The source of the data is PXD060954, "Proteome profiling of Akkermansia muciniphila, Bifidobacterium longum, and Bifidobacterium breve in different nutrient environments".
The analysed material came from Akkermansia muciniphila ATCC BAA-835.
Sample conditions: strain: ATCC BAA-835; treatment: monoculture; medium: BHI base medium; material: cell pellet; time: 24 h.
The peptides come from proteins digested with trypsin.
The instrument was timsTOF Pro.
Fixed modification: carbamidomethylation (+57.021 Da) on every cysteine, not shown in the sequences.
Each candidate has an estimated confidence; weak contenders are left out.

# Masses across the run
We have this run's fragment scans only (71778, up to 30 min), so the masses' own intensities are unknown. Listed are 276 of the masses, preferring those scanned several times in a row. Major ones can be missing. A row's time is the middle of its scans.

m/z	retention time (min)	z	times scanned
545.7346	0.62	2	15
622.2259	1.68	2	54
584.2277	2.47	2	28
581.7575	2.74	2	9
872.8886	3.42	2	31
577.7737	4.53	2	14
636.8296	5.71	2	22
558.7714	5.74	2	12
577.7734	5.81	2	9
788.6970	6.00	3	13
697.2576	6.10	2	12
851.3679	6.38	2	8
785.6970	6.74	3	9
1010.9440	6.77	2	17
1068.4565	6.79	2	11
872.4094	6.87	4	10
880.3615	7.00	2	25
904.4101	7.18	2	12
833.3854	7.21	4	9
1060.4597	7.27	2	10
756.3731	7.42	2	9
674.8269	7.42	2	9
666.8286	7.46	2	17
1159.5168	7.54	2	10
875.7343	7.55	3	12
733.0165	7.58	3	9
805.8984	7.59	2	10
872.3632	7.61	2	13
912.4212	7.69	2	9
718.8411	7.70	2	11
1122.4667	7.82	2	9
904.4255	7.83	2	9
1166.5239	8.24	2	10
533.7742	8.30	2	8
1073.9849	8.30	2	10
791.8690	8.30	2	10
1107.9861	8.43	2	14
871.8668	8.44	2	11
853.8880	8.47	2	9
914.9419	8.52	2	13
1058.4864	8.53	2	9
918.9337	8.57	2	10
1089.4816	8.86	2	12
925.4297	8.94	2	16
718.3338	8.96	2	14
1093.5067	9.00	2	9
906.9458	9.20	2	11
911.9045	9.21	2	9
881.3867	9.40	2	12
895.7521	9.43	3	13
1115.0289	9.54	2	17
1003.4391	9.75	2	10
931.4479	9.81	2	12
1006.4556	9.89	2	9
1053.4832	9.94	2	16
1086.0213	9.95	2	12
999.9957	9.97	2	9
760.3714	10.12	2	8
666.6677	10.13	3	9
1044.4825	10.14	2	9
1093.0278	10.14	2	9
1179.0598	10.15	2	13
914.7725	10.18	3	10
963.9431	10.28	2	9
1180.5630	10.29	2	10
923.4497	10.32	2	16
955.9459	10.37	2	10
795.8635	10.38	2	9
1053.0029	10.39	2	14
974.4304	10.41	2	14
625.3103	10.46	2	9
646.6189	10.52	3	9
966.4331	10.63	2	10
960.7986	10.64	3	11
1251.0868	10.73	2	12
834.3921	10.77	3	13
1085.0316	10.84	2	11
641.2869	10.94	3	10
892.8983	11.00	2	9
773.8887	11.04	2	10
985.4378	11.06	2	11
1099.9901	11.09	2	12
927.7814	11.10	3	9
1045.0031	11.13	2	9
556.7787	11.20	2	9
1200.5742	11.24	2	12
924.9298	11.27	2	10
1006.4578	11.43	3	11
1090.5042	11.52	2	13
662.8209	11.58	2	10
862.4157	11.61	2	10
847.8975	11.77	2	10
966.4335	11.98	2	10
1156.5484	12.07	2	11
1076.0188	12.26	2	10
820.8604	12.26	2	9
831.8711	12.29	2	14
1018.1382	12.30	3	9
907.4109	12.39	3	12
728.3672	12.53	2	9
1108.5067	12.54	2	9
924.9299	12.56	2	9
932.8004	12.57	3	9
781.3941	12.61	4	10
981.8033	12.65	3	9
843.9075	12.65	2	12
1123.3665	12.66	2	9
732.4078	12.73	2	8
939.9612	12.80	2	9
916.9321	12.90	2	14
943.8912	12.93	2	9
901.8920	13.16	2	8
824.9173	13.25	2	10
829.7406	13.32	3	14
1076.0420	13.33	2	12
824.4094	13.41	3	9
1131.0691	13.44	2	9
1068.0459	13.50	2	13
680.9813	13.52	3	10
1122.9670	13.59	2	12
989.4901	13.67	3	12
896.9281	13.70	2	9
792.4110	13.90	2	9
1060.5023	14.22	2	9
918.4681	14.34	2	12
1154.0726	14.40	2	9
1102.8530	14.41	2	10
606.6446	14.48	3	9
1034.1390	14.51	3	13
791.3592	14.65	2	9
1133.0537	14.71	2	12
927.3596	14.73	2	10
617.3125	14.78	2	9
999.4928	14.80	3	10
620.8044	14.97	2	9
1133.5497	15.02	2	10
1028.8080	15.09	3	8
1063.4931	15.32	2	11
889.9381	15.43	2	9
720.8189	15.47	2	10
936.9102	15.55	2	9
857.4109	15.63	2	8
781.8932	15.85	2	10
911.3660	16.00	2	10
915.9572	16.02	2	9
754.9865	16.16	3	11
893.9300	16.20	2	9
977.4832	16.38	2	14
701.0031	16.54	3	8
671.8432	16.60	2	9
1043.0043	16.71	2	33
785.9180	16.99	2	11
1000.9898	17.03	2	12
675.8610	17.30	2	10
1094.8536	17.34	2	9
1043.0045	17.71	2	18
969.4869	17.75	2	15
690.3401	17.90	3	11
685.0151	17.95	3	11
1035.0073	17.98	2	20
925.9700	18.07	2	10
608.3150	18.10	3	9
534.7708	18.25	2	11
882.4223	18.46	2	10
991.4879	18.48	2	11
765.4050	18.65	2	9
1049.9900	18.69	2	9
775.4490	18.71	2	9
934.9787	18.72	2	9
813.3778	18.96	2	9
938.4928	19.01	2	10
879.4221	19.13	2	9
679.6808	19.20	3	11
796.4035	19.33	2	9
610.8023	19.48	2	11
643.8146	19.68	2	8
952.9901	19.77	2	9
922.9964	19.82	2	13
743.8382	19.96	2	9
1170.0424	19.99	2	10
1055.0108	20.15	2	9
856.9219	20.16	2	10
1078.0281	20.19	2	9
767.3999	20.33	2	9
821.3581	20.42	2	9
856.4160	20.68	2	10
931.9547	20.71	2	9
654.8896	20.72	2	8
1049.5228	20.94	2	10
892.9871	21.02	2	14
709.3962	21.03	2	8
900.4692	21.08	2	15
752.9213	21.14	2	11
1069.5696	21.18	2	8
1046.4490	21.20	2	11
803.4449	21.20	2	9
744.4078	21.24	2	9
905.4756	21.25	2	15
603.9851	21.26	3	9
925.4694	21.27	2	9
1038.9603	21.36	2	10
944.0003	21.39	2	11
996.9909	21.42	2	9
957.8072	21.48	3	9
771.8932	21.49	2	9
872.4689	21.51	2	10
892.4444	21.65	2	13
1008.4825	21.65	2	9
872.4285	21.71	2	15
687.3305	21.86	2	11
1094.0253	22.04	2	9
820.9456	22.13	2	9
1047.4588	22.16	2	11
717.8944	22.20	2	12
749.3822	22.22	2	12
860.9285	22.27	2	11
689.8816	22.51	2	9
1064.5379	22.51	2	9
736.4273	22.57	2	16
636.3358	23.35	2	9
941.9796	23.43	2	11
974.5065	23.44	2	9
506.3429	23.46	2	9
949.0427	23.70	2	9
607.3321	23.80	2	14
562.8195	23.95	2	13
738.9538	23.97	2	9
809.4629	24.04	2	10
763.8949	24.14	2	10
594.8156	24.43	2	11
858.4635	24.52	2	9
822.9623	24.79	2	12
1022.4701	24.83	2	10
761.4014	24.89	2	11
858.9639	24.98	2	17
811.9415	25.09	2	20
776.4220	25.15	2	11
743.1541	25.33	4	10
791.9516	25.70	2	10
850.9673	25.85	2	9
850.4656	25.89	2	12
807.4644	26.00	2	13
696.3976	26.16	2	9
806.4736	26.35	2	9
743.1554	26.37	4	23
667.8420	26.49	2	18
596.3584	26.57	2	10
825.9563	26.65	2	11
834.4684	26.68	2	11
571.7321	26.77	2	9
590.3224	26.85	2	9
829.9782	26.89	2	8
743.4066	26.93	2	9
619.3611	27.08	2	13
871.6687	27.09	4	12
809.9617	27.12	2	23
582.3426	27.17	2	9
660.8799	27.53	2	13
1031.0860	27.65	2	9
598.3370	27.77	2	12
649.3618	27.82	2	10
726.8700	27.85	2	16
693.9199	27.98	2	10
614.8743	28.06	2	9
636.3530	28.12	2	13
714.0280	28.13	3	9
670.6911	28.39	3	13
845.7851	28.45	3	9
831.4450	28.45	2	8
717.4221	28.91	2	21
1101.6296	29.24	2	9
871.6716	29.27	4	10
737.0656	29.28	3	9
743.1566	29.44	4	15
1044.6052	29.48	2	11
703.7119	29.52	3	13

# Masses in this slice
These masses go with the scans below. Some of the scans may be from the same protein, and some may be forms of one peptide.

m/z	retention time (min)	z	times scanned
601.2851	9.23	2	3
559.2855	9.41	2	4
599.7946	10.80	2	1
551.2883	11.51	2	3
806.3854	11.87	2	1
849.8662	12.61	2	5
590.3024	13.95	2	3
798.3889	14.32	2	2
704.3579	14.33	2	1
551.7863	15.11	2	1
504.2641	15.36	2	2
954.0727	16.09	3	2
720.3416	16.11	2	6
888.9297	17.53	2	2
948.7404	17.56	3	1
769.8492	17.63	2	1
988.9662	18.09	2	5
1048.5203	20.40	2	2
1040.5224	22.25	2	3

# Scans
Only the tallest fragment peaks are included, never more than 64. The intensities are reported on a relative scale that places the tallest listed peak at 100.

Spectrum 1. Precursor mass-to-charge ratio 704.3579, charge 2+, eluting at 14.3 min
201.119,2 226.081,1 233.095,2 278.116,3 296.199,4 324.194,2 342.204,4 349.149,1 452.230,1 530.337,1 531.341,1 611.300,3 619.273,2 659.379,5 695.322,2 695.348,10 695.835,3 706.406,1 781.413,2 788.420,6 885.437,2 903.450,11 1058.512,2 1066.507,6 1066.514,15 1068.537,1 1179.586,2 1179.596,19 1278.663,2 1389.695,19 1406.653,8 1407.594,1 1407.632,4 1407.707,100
Possible identities:
1. EVIYDEENLKR - 0.99
Source protein: Carbamoyl phosphate synthase large chain (carB, B2UPH5)
Identified fragments: precursor+ 1407.707, y9+ 1179.596, y8+ 1066.514, y7+ 903.450, precursor-H2O++ 695.348, y6+ 788.420, y5+ 659.379, b3+ 342.204, precursor-NH3++ 695.835, y7-H2O+ 885.437, y10+ 1278.663, b3-H2O+ 324.194, y4+ 530.337, y7++ 452.230

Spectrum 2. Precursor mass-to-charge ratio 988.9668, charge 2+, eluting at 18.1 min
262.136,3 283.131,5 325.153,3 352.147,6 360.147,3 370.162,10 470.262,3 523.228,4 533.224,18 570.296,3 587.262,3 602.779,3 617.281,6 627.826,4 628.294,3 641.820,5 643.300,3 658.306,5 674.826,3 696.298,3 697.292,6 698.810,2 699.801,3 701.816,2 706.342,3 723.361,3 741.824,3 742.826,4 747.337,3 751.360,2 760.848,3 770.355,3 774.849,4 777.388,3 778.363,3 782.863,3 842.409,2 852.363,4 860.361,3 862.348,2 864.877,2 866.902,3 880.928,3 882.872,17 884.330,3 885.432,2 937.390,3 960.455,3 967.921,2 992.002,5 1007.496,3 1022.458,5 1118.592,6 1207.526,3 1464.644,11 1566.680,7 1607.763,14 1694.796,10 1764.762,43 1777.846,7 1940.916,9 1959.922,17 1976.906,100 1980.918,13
Possible identities:
1. IVPVSGVEHAEYYYSTY - 0.70
Source protein: Carbamoyl phosphate synthase large chain (carB, B2UPH5), if the peptide is right
Identified fragments: y15+ 1764.762, y4+ 533.224, b14+ 1607.763, y3+ 370.162, b15+ 1694.796, b16-H2O+ 1777.846, y3-H2O+ 352.147, b11+ 1118.592, y2+ 283.131, y5+ 696.298

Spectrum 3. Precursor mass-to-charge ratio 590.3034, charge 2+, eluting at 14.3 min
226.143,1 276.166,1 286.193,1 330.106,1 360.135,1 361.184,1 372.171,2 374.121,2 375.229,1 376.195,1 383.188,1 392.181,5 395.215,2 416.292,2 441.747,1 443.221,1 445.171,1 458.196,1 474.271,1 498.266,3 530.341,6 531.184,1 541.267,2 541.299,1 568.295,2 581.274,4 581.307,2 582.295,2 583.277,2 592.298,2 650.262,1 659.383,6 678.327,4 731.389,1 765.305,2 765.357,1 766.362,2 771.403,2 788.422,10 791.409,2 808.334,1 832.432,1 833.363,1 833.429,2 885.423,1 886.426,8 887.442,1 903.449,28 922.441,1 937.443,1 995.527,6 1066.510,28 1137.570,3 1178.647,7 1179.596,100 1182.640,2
Against scan 1, this peptide measures about 228.11 Da lighter. The peaks in common include scan 1's y4+, y5+, y6+, y7+ and y8+.
Possible identities:
1. IYDEENLKR - 0.99
Source protein: Carbamoyl phosphate synthase large chain (carB, B2UPH5)
Identified fragments: precursor+ 1179.596, y8+ 1066.510, y7+ 903.449, y6+ 788.422, y7-NH3+ 886.426, y5+ 659.383, y4+ 530.341, b3+ 392.181, int DEE 374.121, precursor-H2O++ 581.307, y6-NH3+ 771.403, y3+ 416.292, b5+ 650.262, y7-H2O++ 443.221

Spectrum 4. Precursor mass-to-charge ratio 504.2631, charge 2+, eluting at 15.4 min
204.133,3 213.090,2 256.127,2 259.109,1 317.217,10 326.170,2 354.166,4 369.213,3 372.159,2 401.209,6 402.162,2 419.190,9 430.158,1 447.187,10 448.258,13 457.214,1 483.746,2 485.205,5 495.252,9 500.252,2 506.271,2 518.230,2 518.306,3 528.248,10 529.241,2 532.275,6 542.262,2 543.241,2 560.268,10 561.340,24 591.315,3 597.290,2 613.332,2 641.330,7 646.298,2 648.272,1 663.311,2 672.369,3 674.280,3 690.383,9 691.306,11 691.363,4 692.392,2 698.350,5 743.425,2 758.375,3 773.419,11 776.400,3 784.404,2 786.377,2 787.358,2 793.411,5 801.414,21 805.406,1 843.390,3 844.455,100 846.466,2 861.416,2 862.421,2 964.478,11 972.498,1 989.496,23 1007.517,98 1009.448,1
Possible identities:
1. YAT[Dehydrated]EIMLGK - 0.90
Source protein: Carbamoyl phosphate synthase large chain (carB, B2UPH5)
Identified fragments: y8+ 844.455, precursor+ 1007.517, y5+ 561.340, y4+ 448.258, y7+ 773.419, b6+ 691.306, b5+ 560.268, y3+ 317.217, b4+ 447.187, precursor-H2O++ 495.252, y6+ 690.383, a4+ 419.190, a5+ 532.275, y6-H2O+ 672.369, y2+ 204.133, int T[Dehydrated]EI 326.170, b7-H2O+ 786.377, b5-H2O+ 542.262, a6+ 663.311, b8+ 861.416

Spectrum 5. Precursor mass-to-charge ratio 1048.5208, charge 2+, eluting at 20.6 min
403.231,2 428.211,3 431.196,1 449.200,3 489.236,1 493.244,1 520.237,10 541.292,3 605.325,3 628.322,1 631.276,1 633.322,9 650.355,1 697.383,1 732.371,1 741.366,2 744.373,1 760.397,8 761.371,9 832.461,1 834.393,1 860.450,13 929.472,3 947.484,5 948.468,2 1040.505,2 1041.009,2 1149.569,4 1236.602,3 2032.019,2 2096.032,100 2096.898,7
Possible identities:
1. YGVEAIQVSPEYPM[Oxidation]LIDR - 0.90
Source protein: Carbamoyl phosphate synthase large chain (carB, B2UPH5)
Identified fragments: precursor+ 2096.032, b8+ 860.450, b5+ 520.237, b6+ 633.322, b7+ 761.371, y6+ 760.397, b9+ 947.484, y9+ 1149.569, a6+ 605.325, b4+ 449.200, y10+ 1236.602, b9-H2O+ 929.472, y3+ 403.231, y12++ 732.371, a8+ 832.461, int M[Oxidation]LID 489.236, b4-H2O+ 431.196

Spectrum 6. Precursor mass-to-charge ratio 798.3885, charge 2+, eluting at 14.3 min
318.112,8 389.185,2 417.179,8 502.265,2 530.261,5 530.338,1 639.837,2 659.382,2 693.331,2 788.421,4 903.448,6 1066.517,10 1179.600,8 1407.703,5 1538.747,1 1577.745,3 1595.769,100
Against scan 1, the neutral mass is about 188.06 Da heavier. Shared peaks include scan 1's y4+, y5+, y6+, y7+, y8+ and y9+. Moved by the same mass: that scan's b3+ to 530.261 (b5+ here).
Possible identities:
1. GMEVIYDEENLKR - 0.99
Source protein: Carbamoyl phosphate synthase large chain (carB, B2UPH5)
Identified fragments: precursor+ 1595.769, y8+ 1066.517, b4+ 417.179, b3+ 318.112, y9+ 1179.600, y7+ 903.448, y11+ 1407.703, b5+ 530.261, y6+ 788.421, a4+ 389.185, y10++ 639.837, y5+ 659.382, a5+ 502.265, b6+ 693.331, y12+ 1538.747, y4+ 530.338

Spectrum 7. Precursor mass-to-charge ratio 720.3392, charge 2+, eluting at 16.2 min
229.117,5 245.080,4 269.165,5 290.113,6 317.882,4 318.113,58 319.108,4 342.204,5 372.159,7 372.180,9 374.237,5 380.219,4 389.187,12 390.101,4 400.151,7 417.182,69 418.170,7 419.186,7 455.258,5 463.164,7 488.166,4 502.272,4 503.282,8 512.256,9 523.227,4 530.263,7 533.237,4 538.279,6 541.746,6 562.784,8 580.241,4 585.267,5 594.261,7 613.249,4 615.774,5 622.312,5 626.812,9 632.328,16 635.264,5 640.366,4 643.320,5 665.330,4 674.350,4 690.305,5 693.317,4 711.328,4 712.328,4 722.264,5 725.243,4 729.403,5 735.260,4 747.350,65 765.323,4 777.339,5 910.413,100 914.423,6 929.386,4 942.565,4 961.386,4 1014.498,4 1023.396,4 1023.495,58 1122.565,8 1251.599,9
Against scan 6, the neutral mass is about 156.10 Da lighter. Recurring here: scan 6's b3+, b4+, b5+ and b6+. Moved by the same mass: that scan's y4+ to 374.237 (y3+ here), y5+ to 503.282 (y4+ here), y6+ to 632.328 (y5+ here), y7+ to 747.350 (y6+ here), y8+ to 910.413 (y7+ here).
Possible identities:
1. GMEVIYDEENLK - 0.99
Source protein: Carbamoyl phosphate synthase large chain (carB, B2UPH5)
Identified fragments: y7+ 910.413, b4+ 417.182, y6+ 747.350, y8+ 1023.495, b3+ 318.113, y5+ 632.328, a4+ 389.187, y8++ 512.256, y10+ 1251.599, y9+ 1122.565, y4+ 503.282, b5+ 530.263, a3+ 290.113, int EV 229.117, y3+ 374.237, int EVI 342.204, a6+ 665.330, precursor-H2O++ 711.328, a5+ 502.272, b6+ 693.317

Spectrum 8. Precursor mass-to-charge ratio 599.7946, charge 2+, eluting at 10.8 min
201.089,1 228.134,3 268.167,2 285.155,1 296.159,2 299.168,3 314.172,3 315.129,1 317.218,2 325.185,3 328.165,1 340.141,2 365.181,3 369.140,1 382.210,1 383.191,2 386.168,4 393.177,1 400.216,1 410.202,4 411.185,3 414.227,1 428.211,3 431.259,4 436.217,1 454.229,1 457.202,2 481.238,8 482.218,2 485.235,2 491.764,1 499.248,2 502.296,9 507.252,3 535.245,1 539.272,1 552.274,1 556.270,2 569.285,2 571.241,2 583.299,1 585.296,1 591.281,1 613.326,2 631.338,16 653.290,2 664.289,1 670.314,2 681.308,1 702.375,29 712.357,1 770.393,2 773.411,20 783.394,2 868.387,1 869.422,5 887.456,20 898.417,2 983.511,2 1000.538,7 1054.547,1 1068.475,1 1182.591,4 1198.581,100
Possible identities:
1. LAEDREYFR - 0.90
Source protein: Carbamoyl phosphate synthase large chain (carB, B2UPH5)
Identified fragments: precursor+ 1198.581, b3+ 314.172, b4-H2O+ 411.185, b3-H2O+ 296.159, y5+ 770.393, y8-NH3+ 1068.475, precursor-NH3++ 591.281, b5+ 585.296, y6-NH3+ 868.387

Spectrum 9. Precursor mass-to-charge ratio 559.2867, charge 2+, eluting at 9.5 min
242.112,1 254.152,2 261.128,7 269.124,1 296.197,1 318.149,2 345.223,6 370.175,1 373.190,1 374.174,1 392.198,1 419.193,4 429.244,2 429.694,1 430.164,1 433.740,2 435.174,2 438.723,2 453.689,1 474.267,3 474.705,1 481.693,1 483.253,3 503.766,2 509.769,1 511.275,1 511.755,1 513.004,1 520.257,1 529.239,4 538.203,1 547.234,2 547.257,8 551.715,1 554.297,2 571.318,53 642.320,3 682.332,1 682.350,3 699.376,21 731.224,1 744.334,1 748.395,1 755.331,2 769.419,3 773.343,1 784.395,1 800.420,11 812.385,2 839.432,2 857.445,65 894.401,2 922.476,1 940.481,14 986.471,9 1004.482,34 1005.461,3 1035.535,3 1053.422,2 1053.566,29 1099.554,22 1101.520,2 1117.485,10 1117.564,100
Possible identities:
1. IM[Oxidation]GTQPEGIR - 0.99
Source protein: Carbamoyl phosphate synthase large chain (carB, B2UPH5)
Identified fragments: precursor+ 1117.564, y8+ 857.445, y5+ 571.318, y9+ 1004.482, y6+ 699.376, y9-CH4SO+ 940.481, y7+ 800.420, y9-H2O+ 986.471, b5+ 547.257, b2+ 261.128, y3+ 345.223, b4+ 419.193, b5-H2O+ 529.239, y6-NH3+ 682.350, y4+ 474.267, b5-CH4SO+ 483.253, b7-H2O+ 755.331, b3+ 318.149, y8-H2O+ 839.432, y5-NH3+ 554.297, b7+ 773.343, y7-NH3++ 392.198

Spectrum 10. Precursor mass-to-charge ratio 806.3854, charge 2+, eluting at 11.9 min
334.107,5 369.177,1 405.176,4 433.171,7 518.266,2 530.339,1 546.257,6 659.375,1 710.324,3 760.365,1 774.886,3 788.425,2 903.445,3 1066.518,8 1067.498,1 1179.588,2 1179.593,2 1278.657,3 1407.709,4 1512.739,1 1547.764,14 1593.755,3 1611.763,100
Compared with scan 6, the neutral mass is about 15.99 Da heavier. The peaks in common include scan 6's y4+, y5+, y6+, y7+, y8+, y9+ and y11+. Moved by the same mass: scan 6's b3+ to 334.107, b4+ to 433.171, b5+ to 546.257.
Possible identities:
1. GM[Oxidation]EVIYDEENLKR - 0.99
Source protein: Carbamoyl phosphate synthase large chain (carB, B2UPH5)
Identified fragments: precursor+ 1611.763, y8+ 1066.518, b4+ 433.171, b5+ 546.257, b3+ 334.107, a4+ 405.176, y11+ 1407.709, y7+ 903.445, b12-H2O++ 710.324, y10+ 1278.657, y6+ 788.425, y9+ 1179.593, b4-CH4SO+ 369.177, y4+ 530.339, y5+ 659.375

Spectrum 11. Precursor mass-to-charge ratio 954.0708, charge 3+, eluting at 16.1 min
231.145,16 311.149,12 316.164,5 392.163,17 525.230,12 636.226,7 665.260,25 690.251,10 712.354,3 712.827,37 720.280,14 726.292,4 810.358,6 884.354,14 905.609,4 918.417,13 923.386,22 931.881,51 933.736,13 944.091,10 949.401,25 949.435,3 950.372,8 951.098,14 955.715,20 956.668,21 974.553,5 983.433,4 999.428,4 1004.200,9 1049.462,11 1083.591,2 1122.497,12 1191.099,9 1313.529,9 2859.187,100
Possible identities:
1. DHGYESIM[Oxidation]VNCNPETVSTDFDTANK - 0.60
Source protein: Carbamoyl phosphate synthase large chain (carB, B2UPH5), if the peptide is right
Identified fragments: b16++ 931.881, y13++ 712.827, b16-NH3++ 923.386, y7+ 810.358

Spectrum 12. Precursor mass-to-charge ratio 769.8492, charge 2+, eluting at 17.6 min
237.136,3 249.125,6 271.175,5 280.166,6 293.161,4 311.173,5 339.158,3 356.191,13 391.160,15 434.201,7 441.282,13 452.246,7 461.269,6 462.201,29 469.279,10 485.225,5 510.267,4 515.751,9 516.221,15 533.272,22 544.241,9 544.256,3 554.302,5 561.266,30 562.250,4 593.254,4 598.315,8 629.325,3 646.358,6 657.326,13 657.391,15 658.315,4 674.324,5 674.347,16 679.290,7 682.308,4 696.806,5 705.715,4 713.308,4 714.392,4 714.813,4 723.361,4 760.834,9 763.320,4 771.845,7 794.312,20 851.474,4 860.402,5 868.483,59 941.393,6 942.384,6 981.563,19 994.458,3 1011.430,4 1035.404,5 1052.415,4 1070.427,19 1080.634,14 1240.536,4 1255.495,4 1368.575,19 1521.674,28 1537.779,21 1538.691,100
Possible identities:
1. IGQGIEFDYTCVH - 0.99
Source protein: Carbamoyl phosphate synthase large chain (carB, B2UPH5)
Identified fragments: precursor+ 1538.691, y6+ 794.312, y8+ 1070.427, y11+ 1368.575, y4+ 516.221, a5+ 441.282, b4+ 356.191, b5+ 469.279, precursor-H2O++ 760.834, b6+ 598.315, y5+ 679.290, b5-NH3+ 452.246, y7+ 941.393, a3+ 271.175, b8+ 860.402, y12++ 713.308, y8-H2O+ 1052.415, y10+ 1240.536, y2-H2O+ 237.136

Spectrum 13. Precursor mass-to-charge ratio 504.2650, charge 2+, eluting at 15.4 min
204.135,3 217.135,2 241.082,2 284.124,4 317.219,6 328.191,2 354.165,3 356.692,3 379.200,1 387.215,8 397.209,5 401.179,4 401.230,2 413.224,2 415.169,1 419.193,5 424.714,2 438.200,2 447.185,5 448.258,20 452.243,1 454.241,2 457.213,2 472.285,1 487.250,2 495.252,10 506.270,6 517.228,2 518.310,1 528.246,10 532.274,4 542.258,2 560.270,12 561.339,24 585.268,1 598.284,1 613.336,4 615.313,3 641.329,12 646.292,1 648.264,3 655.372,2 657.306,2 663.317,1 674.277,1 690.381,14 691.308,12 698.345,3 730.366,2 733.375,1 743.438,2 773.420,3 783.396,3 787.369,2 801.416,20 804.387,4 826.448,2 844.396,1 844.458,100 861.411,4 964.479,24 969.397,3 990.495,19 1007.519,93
Same precursor as scan 4 and at about the same time. Shared peaks include that scan's b8+, y2+, y3+, y4+, y5+, y6+, y7+ and y8+.
Possible identities:
1. YAT[Dehydrated]EIMLGK - 0.90
Source protein: Carbamoyl phosphate synthase large chain (carB, B2UPH5)
Identified fragments: y8+ 844.458, precursor+ 1007.519, y5+ 561.339, y4+ 448.258, y6+ 690.381, b6+ 691.308, b5+ 560.270, precursor-H2O++ 495.252, y7++ 387.215, y3+ 317.219, a4+ 419.193, b4+ 447.185, int AT[Dehydrated]EI 397.209, b7+ 804.387, a5+ 532.274, b8+ 861.411, int AT[Dehydrated]E 284.124, y7+ 773.420, y2+ 204.135, y8-H2O+ 826.448, int T[Dehydrated]EIM 457.213, b5-H2O+ 542.258, a6+ 663.317

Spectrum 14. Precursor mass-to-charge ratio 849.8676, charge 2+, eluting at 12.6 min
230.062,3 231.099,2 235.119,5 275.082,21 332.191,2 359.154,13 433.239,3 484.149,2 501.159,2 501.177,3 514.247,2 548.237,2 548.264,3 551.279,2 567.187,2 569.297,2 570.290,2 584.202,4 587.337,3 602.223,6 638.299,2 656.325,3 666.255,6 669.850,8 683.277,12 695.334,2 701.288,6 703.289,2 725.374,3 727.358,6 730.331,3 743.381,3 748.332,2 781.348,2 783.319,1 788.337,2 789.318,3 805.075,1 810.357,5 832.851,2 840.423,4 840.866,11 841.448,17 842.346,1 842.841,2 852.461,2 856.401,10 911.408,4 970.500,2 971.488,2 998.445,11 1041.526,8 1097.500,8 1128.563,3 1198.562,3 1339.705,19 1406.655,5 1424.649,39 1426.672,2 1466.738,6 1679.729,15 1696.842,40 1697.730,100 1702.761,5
Possible identities:
1. CNPETVSTDFDTANK - 0.99
Source protein: Carbamoyl phosphate synthase large chain (carB, B2UPH5)
Identified fragments: y13+ 1424.649, b2+ 275.082, b6-H2O+ 683.277, precursor-H2O++ 840.866, y9+ 998.445, y10+ 1097.500, b5+ 602.223, b6+ 701.288, y7+ 810.357, y13-H2O+ 1406.655, b5-H2O+ 584.202, y8+ 911.408, y4+ 433.239, b4+ 501.177, y11+ 1198.562, y5+ 548.264, y6+ 695.334, y3+ 332.191, b7+ 788.337, b4-NH3+ 484.149, int PETVS 514.247

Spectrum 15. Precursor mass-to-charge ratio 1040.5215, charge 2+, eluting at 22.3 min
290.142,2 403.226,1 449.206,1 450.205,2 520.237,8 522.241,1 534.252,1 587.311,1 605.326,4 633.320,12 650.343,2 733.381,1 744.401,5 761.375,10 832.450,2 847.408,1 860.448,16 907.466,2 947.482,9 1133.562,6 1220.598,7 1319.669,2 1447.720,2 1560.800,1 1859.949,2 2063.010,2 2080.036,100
Compared with scan 5, the neutral mass is about 16.00 Da lighter. The peaks in common include scan 5's b4+, b5+, b6+, b7+, b8+, b9+ and y3+. Shifted by that mass: that scan's y6+ to 744.401, y9+ to 1133.562, y10+ to 1220.598.
Possible identities:
1. YGVEAIQVSPEYPMLIDR - 0.99
Source protein: Carbamoyl phosphate synthase large chain (carB, B2UPH5)
Identified fragments: precursor+ 2080.036, b8+ 860.448, b6+ 633.320, b7+ 761.375, b9+ 947.482, b5+ 520.237, y10+ 1220.598, y9+ 1133.562, y6+ 744.401, a6+ 605.326, y2+ 290.142, y12+ 1447.720, a8+ 832.450, y7+ 907.466, y16+ 1859.949, y11+ 1319.669, b4+ 449.206, y13+ 1560.800, a7+ 733.381, y3+ 403.226

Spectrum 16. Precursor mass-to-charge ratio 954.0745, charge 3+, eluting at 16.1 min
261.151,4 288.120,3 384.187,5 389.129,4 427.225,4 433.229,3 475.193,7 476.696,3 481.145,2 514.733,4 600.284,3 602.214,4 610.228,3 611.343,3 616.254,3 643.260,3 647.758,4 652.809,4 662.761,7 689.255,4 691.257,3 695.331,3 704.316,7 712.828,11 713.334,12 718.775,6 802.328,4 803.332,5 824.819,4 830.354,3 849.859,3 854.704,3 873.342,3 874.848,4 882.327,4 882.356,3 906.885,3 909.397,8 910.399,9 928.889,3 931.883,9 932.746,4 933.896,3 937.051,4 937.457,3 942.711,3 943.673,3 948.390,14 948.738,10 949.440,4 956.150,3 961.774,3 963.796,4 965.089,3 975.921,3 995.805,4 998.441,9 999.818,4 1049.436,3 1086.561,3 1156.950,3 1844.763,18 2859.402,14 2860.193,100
Possible identities:
1. DHGYESIM[Oxidation]VNCNPETVSTDFDTANK - 0.90
Source protein: Carbamoyl phosphate synthase large chain (carB, B2UPH5)
Identified fragments: precursor+ 2860.193, b16-H2O+ 1844.763, precursor-NH3+++ 948.390, y13++ isotope 713.334, y13++ 712.828, b16++ 931.883, y9+ 998.441, b8++ 475.193, y13-NH3++ 704.316, b12++ 718.775, b5+ 602.214, b6+ 689.255, y2+ 261.151, b7+ 802.328, y15++ 849.859, int DTA 288.120, y6+ 695.331, b15-H2O++ 873.342, y16++ 906.885, b15++ 882.356

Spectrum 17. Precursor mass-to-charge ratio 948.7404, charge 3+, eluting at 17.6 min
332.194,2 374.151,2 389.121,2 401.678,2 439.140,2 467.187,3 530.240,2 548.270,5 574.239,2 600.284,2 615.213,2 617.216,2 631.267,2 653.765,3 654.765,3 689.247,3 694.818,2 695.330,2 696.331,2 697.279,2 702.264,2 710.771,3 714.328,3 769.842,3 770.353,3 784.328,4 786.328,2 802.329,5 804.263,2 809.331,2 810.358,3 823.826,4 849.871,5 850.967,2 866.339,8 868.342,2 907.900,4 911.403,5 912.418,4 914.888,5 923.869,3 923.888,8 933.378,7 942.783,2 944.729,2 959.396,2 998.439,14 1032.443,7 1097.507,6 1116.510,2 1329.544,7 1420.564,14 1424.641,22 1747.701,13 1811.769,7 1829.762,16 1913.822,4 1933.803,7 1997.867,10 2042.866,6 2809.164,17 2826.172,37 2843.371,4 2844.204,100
Compared with scan 16, this peptide measures about 16.00 Da lighter. The peaks in common include that scan's b6+, b7+, y6+, y9+ and y15++. Shifted by that mass, divided by the ion's charge: that scan's b8++ to 467.187, b12++ to 710.771, b16++ to 923.888.
Possible identities:
1. DHGYESIMVNCNPETVSTDFDTANK - 0.99
Source protein: Carbamoyl phosphate synthase large chain (carB, B2UPH5)
Identified fragments: precursor+ 2844.204, y13+ 1424.641, b16-NH3+ 1829.762, b12+ 1420.564, y9+ 998.439, b15+ 1747.701, b16++ 923.888, b8+ 933.378, b17+ 1933.803, b9+ 1032.443, y10+ 1097.507, y18+ 2042.866, b7+ 802.329, y15++ 849.871, y5+ 548.270, y8+ 911.403, b16-H2O++ 914.888, b7-H2O+ 784.328, b14++ 823.826, b6+ 689.247, y7+ 810.358, b8++ 467.187, b11++ 653.765, b12++ 710.771, y14++ 769.842, int VNC 374.151, b7++ 401.678, int NCN 389.121, y6+ 695.330, y3+ 332.194, b12-NH3++ 702.264

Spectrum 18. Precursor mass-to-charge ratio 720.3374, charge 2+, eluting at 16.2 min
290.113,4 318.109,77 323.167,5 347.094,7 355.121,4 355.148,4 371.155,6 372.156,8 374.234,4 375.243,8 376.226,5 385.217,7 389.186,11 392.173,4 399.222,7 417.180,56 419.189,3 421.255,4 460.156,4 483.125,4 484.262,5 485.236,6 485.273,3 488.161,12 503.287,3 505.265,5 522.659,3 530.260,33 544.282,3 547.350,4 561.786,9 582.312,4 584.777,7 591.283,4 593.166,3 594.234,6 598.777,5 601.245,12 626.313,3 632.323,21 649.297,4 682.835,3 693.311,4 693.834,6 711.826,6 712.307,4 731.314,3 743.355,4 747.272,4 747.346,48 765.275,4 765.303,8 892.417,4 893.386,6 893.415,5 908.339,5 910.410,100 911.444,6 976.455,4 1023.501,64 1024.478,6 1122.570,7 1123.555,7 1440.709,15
The same precursor as scan 7 and at about the same time. The peaks in common include that scan's b5+, y3+, y4+, y5+, y6+, y7+, y8+ and y9+.
Possible identities:
1. GMEVIYDEENLK - 0.99
Source protein: Carbamoyl phosphate synthase large chain (carB, B2UPH5)
Identified fragments: y7+ 910.410, b3+ 318.109, y8+ 1023.501, b4+ 417.180, y6+ 747.346, b5+ 530.260, y5+ 632.323, int DEEN 488.161, a4+ 389.186, y9++ 561.786, y9+ 1122.570, y7-NH3+ 893.386, precursor-NH3++ 711.826, int EVIY 505.265, a3+ 290.113, y7-H2O+ 892.417, y3+ 374.234, y4-H2O+ 485.273, y10++ 626.313, y11-H2O++ 682.835, y4+ 503.287

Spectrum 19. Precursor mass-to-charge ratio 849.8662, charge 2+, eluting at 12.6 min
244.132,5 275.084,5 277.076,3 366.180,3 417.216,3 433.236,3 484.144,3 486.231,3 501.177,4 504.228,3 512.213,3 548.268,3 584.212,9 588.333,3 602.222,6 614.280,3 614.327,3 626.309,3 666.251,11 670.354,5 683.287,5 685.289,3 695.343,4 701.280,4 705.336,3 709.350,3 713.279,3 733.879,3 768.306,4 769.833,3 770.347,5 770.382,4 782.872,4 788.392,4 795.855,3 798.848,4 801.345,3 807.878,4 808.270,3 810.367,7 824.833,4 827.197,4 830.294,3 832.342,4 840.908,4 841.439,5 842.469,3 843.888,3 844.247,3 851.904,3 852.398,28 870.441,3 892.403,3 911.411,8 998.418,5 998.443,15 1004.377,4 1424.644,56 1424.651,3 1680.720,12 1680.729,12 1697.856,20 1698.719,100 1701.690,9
The same precursor as scan 14 and at about the same time. Recurring here: scan 14's b6+, y4+, y5+, y6+, y7+, y8+, y9+ and y13+.
Possible identities:
1. CNPETVSTDFDTANK - 0.99
Source protein: Carbamoyl phosphate synthase large chain (carB, B2UPH5)
Identified fragments: precursor+ 1698.719, y9+ 998.443, b5-H2O+ 584.212, y8+ 911.411, y7+ 810.367, b5+ 602.222, b6-H2O+ 683.287, y2-NH3+ 244.132, b2+ 275.084, b6+ 701.280, y6+ 695.343, b4+ 501.177, y4+ 433.236, y13+ 1424.651, b4-NH3+ 484.144, y5+ 548.268

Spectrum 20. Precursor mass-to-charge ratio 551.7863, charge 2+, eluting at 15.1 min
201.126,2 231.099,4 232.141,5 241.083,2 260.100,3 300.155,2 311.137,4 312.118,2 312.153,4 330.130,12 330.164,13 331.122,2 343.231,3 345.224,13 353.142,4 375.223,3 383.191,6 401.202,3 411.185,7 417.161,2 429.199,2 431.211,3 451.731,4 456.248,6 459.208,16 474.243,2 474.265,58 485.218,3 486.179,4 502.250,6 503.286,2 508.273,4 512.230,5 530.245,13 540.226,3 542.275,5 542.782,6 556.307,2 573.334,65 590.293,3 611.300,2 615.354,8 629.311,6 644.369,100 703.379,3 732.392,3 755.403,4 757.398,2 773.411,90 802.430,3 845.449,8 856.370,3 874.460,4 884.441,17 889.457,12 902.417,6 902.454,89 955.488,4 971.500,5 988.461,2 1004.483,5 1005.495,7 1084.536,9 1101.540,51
Possible identities:
1. SLEEAVELGR - 0.90
Source protein: Carbamoyl phosphate synthase large chain (carB, B2UPH5)
Identified fragments: y6+ 644.369, y7+ 773.411, y8+ 902.454, y5+ 573.334, y4+ 474.265, y8-H2O+ 884.441, b4+ 459.208, y3+ 345.224, b3+ 330.164, b5+ 530.245, int EEA 330.130, a5+ 502.250, precursor-H2O++ 542.782, b6+ 629.311, b5-H2O+ 512.230, y2+ 232.141, y7-H2O+ 755.403, y8++ 451.731, b3-H2O+ 312.153, y9++ 508.273, a4+ 431.211, y5-NH3+ 556.307, int EEAV 429.199, int EAV 300.155, int EEA-H2O 312.118, b2+ 201.126, b6-H2O+ 611.300

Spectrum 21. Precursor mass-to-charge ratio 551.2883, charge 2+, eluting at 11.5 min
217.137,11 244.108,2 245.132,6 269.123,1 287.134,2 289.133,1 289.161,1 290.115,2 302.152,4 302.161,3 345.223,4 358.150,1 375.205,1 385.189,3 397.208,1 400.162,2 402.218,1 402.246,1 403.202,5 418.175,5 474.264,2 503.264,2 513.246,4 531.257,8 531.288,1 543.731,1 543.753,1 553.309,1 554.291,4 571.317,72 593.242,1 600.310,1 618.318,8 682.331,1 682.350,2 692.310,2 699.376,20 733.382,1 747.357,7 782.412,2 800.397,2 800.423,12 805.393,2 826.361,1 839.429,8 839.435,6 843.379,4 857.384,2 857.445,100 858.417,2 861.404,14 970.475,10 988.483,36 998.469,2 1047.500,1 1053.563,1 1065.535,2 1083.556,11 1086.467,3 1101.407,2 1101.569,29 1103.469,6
Against scan 9, the neutral mass is about 16.00 Da lighter. Recurring here: that scan's y3+, y4+, y5+, y6+, y7+ and y8+. Shifted by that mass: that scan's b2+ to 245.132, b3+ to 302.152, b4+ to 403.202, b5+ to 531.257, y9+ to 988.483.
Possible identities:
1. IMGTQPEGIR - 0.99
Source protein: Carbamoyl phosphate synthase large chain (carB, B2UPH5)
Identified fragments: y8+ 857.445, y5+ 571.317, y9+ 988.483, precursor+ 1101.569, y6+ 699.376, y7+ 800.423, a2+ 217.137, y9-H2O+ 970.475, b5+ 531.257, b2+ 245.132, y8-H2O+ 839.435, int MGTQ 418.175, b4+ 403.202, y3+ 345.223, b5-H2O+ 513.246, b3+ 302.152, y5-NH3+ 554.291, b4-H2O+ 385.189, a5+ 503.264, y6-NH3+ 682.350, y4+ 474.264, int GTQ 287.134, y7-H2O+ 782.412, int MGT 290.115, int GTQ-H2O 269.123, a4+ 375.205, y5-H2O+ 553.309, int PEGI 397.208

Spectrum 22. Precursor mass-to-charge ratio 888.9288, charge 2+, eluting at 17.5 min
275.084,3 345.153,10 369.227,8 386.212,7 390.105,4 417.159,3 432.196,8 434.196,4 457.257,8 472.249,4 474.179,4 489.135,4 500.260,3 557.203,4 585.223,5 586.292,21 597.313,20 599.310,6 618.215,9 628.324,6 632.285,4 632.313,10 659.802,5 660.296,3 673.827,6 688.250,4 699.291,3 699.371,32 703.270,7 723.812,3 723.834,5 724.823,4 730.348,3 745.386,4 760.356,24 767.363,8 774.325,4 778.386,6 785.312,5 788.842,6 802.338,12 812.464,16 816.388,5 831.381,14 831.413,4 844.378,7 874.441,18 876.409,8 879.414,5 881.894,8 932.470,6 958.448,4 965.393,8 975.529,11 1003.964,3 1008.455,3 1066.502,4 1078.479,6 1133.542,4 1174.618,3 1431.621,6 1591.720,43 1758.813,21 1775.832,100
Possible identities:
1. AICNDEVYIIEANPR - 0.99
Source protein: Carbamoyl phosphate synthase large chain (carB, B2UPH5)
Identified fragments: y6+ 699.371, y5+ 586.292, y7+ 812.464, b7+ 802.338, y8+ 975.529, b3+ 345.153, y4+ 457.257, b8+ 965.393, y3+ 386.212, b6+ 703.270, b9+ 1078.479, b7-NH3+ 785.312, int CND 390.105, b5-NH3+ 557.203

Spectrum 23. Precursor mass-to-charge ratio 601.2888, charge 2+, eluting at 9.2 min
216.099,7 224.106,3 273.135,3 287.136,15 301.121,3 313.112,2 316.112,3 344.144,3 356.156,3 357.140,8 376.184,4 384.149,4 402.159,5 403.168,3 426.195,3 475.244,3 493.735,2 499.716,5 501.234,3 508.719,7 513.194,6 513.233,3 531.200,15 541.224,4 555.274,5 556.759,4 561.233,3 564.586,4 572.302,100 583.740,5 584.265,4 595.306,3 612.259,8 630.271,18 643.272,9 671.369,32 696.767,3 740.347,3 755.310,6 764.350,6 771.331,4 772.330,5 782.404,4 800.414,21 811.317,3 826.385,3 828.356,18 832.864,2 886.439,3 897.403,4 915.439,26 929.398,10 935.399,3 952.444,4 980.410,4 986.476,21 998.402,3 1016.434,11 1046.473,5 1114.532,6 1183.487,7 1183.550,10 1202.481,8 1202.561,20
Possible identities:
1. SGAADEVPVNDK - 0.99
Source protein: Carbamoyl phosphate synthase large chain (carB, B2UPH5)
Identified fragments: y5+ 572.302, y6+ 671.369, y8+ 915.439, y7+ 800.414, y9+ 986.476, b7+ 630.271, b6+ 531.200, b4+ 287.136, b7-H2O+ 612.259, b3+ 216.099, b6-H2O+ 513.194, y11+ 1114.532, y5-NH3+ 555.274, b5+ 402.159, b5-H2O+ 384.149, y3+ 376.184, y7-H2O+ 782.404, int ADE 316.112, int PVND 426.195, int DEV 344.144, y4+ 475.244, b9+ 826.385, y9++ 493.735

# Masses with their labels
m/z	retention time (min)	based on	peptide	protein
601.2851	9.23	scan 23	SGAADEVPVNDK	carB
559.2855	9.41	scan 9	IM[Oxidation]GTQPEGIR	carB
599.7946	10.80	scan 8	LAEDREYFR	carB
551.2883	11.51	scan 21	IMGTQPEGIR	carB
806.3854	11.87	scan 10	GM[Oxidation]EVIYDEENLKR	carB
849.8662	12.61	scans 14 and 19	CNPETVSTDFDTANK	carB
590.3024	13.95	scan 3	IYDEENLKR	carB
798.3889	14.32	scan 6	GMEVIYDEENLKR	carB
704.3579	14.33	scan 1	EVIYDEENLKR	carB
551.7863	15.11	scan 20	SLEEAVELGR	carB
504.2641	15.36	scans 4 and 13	YAT[Dehydrated]EIMLGK	carB
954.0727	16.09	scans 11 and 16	DHGYESIM[Oxidation]VNCNPETVSTDFDTANK	carB
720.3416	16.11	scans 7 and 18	GMEVIYDEENLK	carB
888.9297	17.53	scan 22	AICNDEVYIIEANPR	carB
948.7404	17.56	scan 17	DHGYESIMVNCNPETVSTDFDTANK	carB
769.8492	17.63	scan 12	IGQGIEFDYTCVH	carB
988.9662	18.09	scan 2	IVPVSGVEHAEYYYSTY (uncertain)	carB, if the peptide is right
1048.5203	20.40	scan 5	YGVEAIQVSPEYPM[Oxidation]LIDR	carB
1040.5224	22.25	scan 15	YGVEAIQVSPEYPMLIDR	carB

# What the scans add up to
- Scans 1, 3, 4, 5, 6, 7, 8, 9, 10, 12, 13, 14, 15, 16, 17, 18, 19, 20, 21, 22 and 23: 14 peptides of Carbamoyl phosphate synthase large chain (carB, B2UPH5). These scans cover residues 541-552, 565-577, 584-608, 654-672, 690-699, 717-747, 824-838 and 857-865 of its 1064 residues. Scans 2 and 11 may belong here too.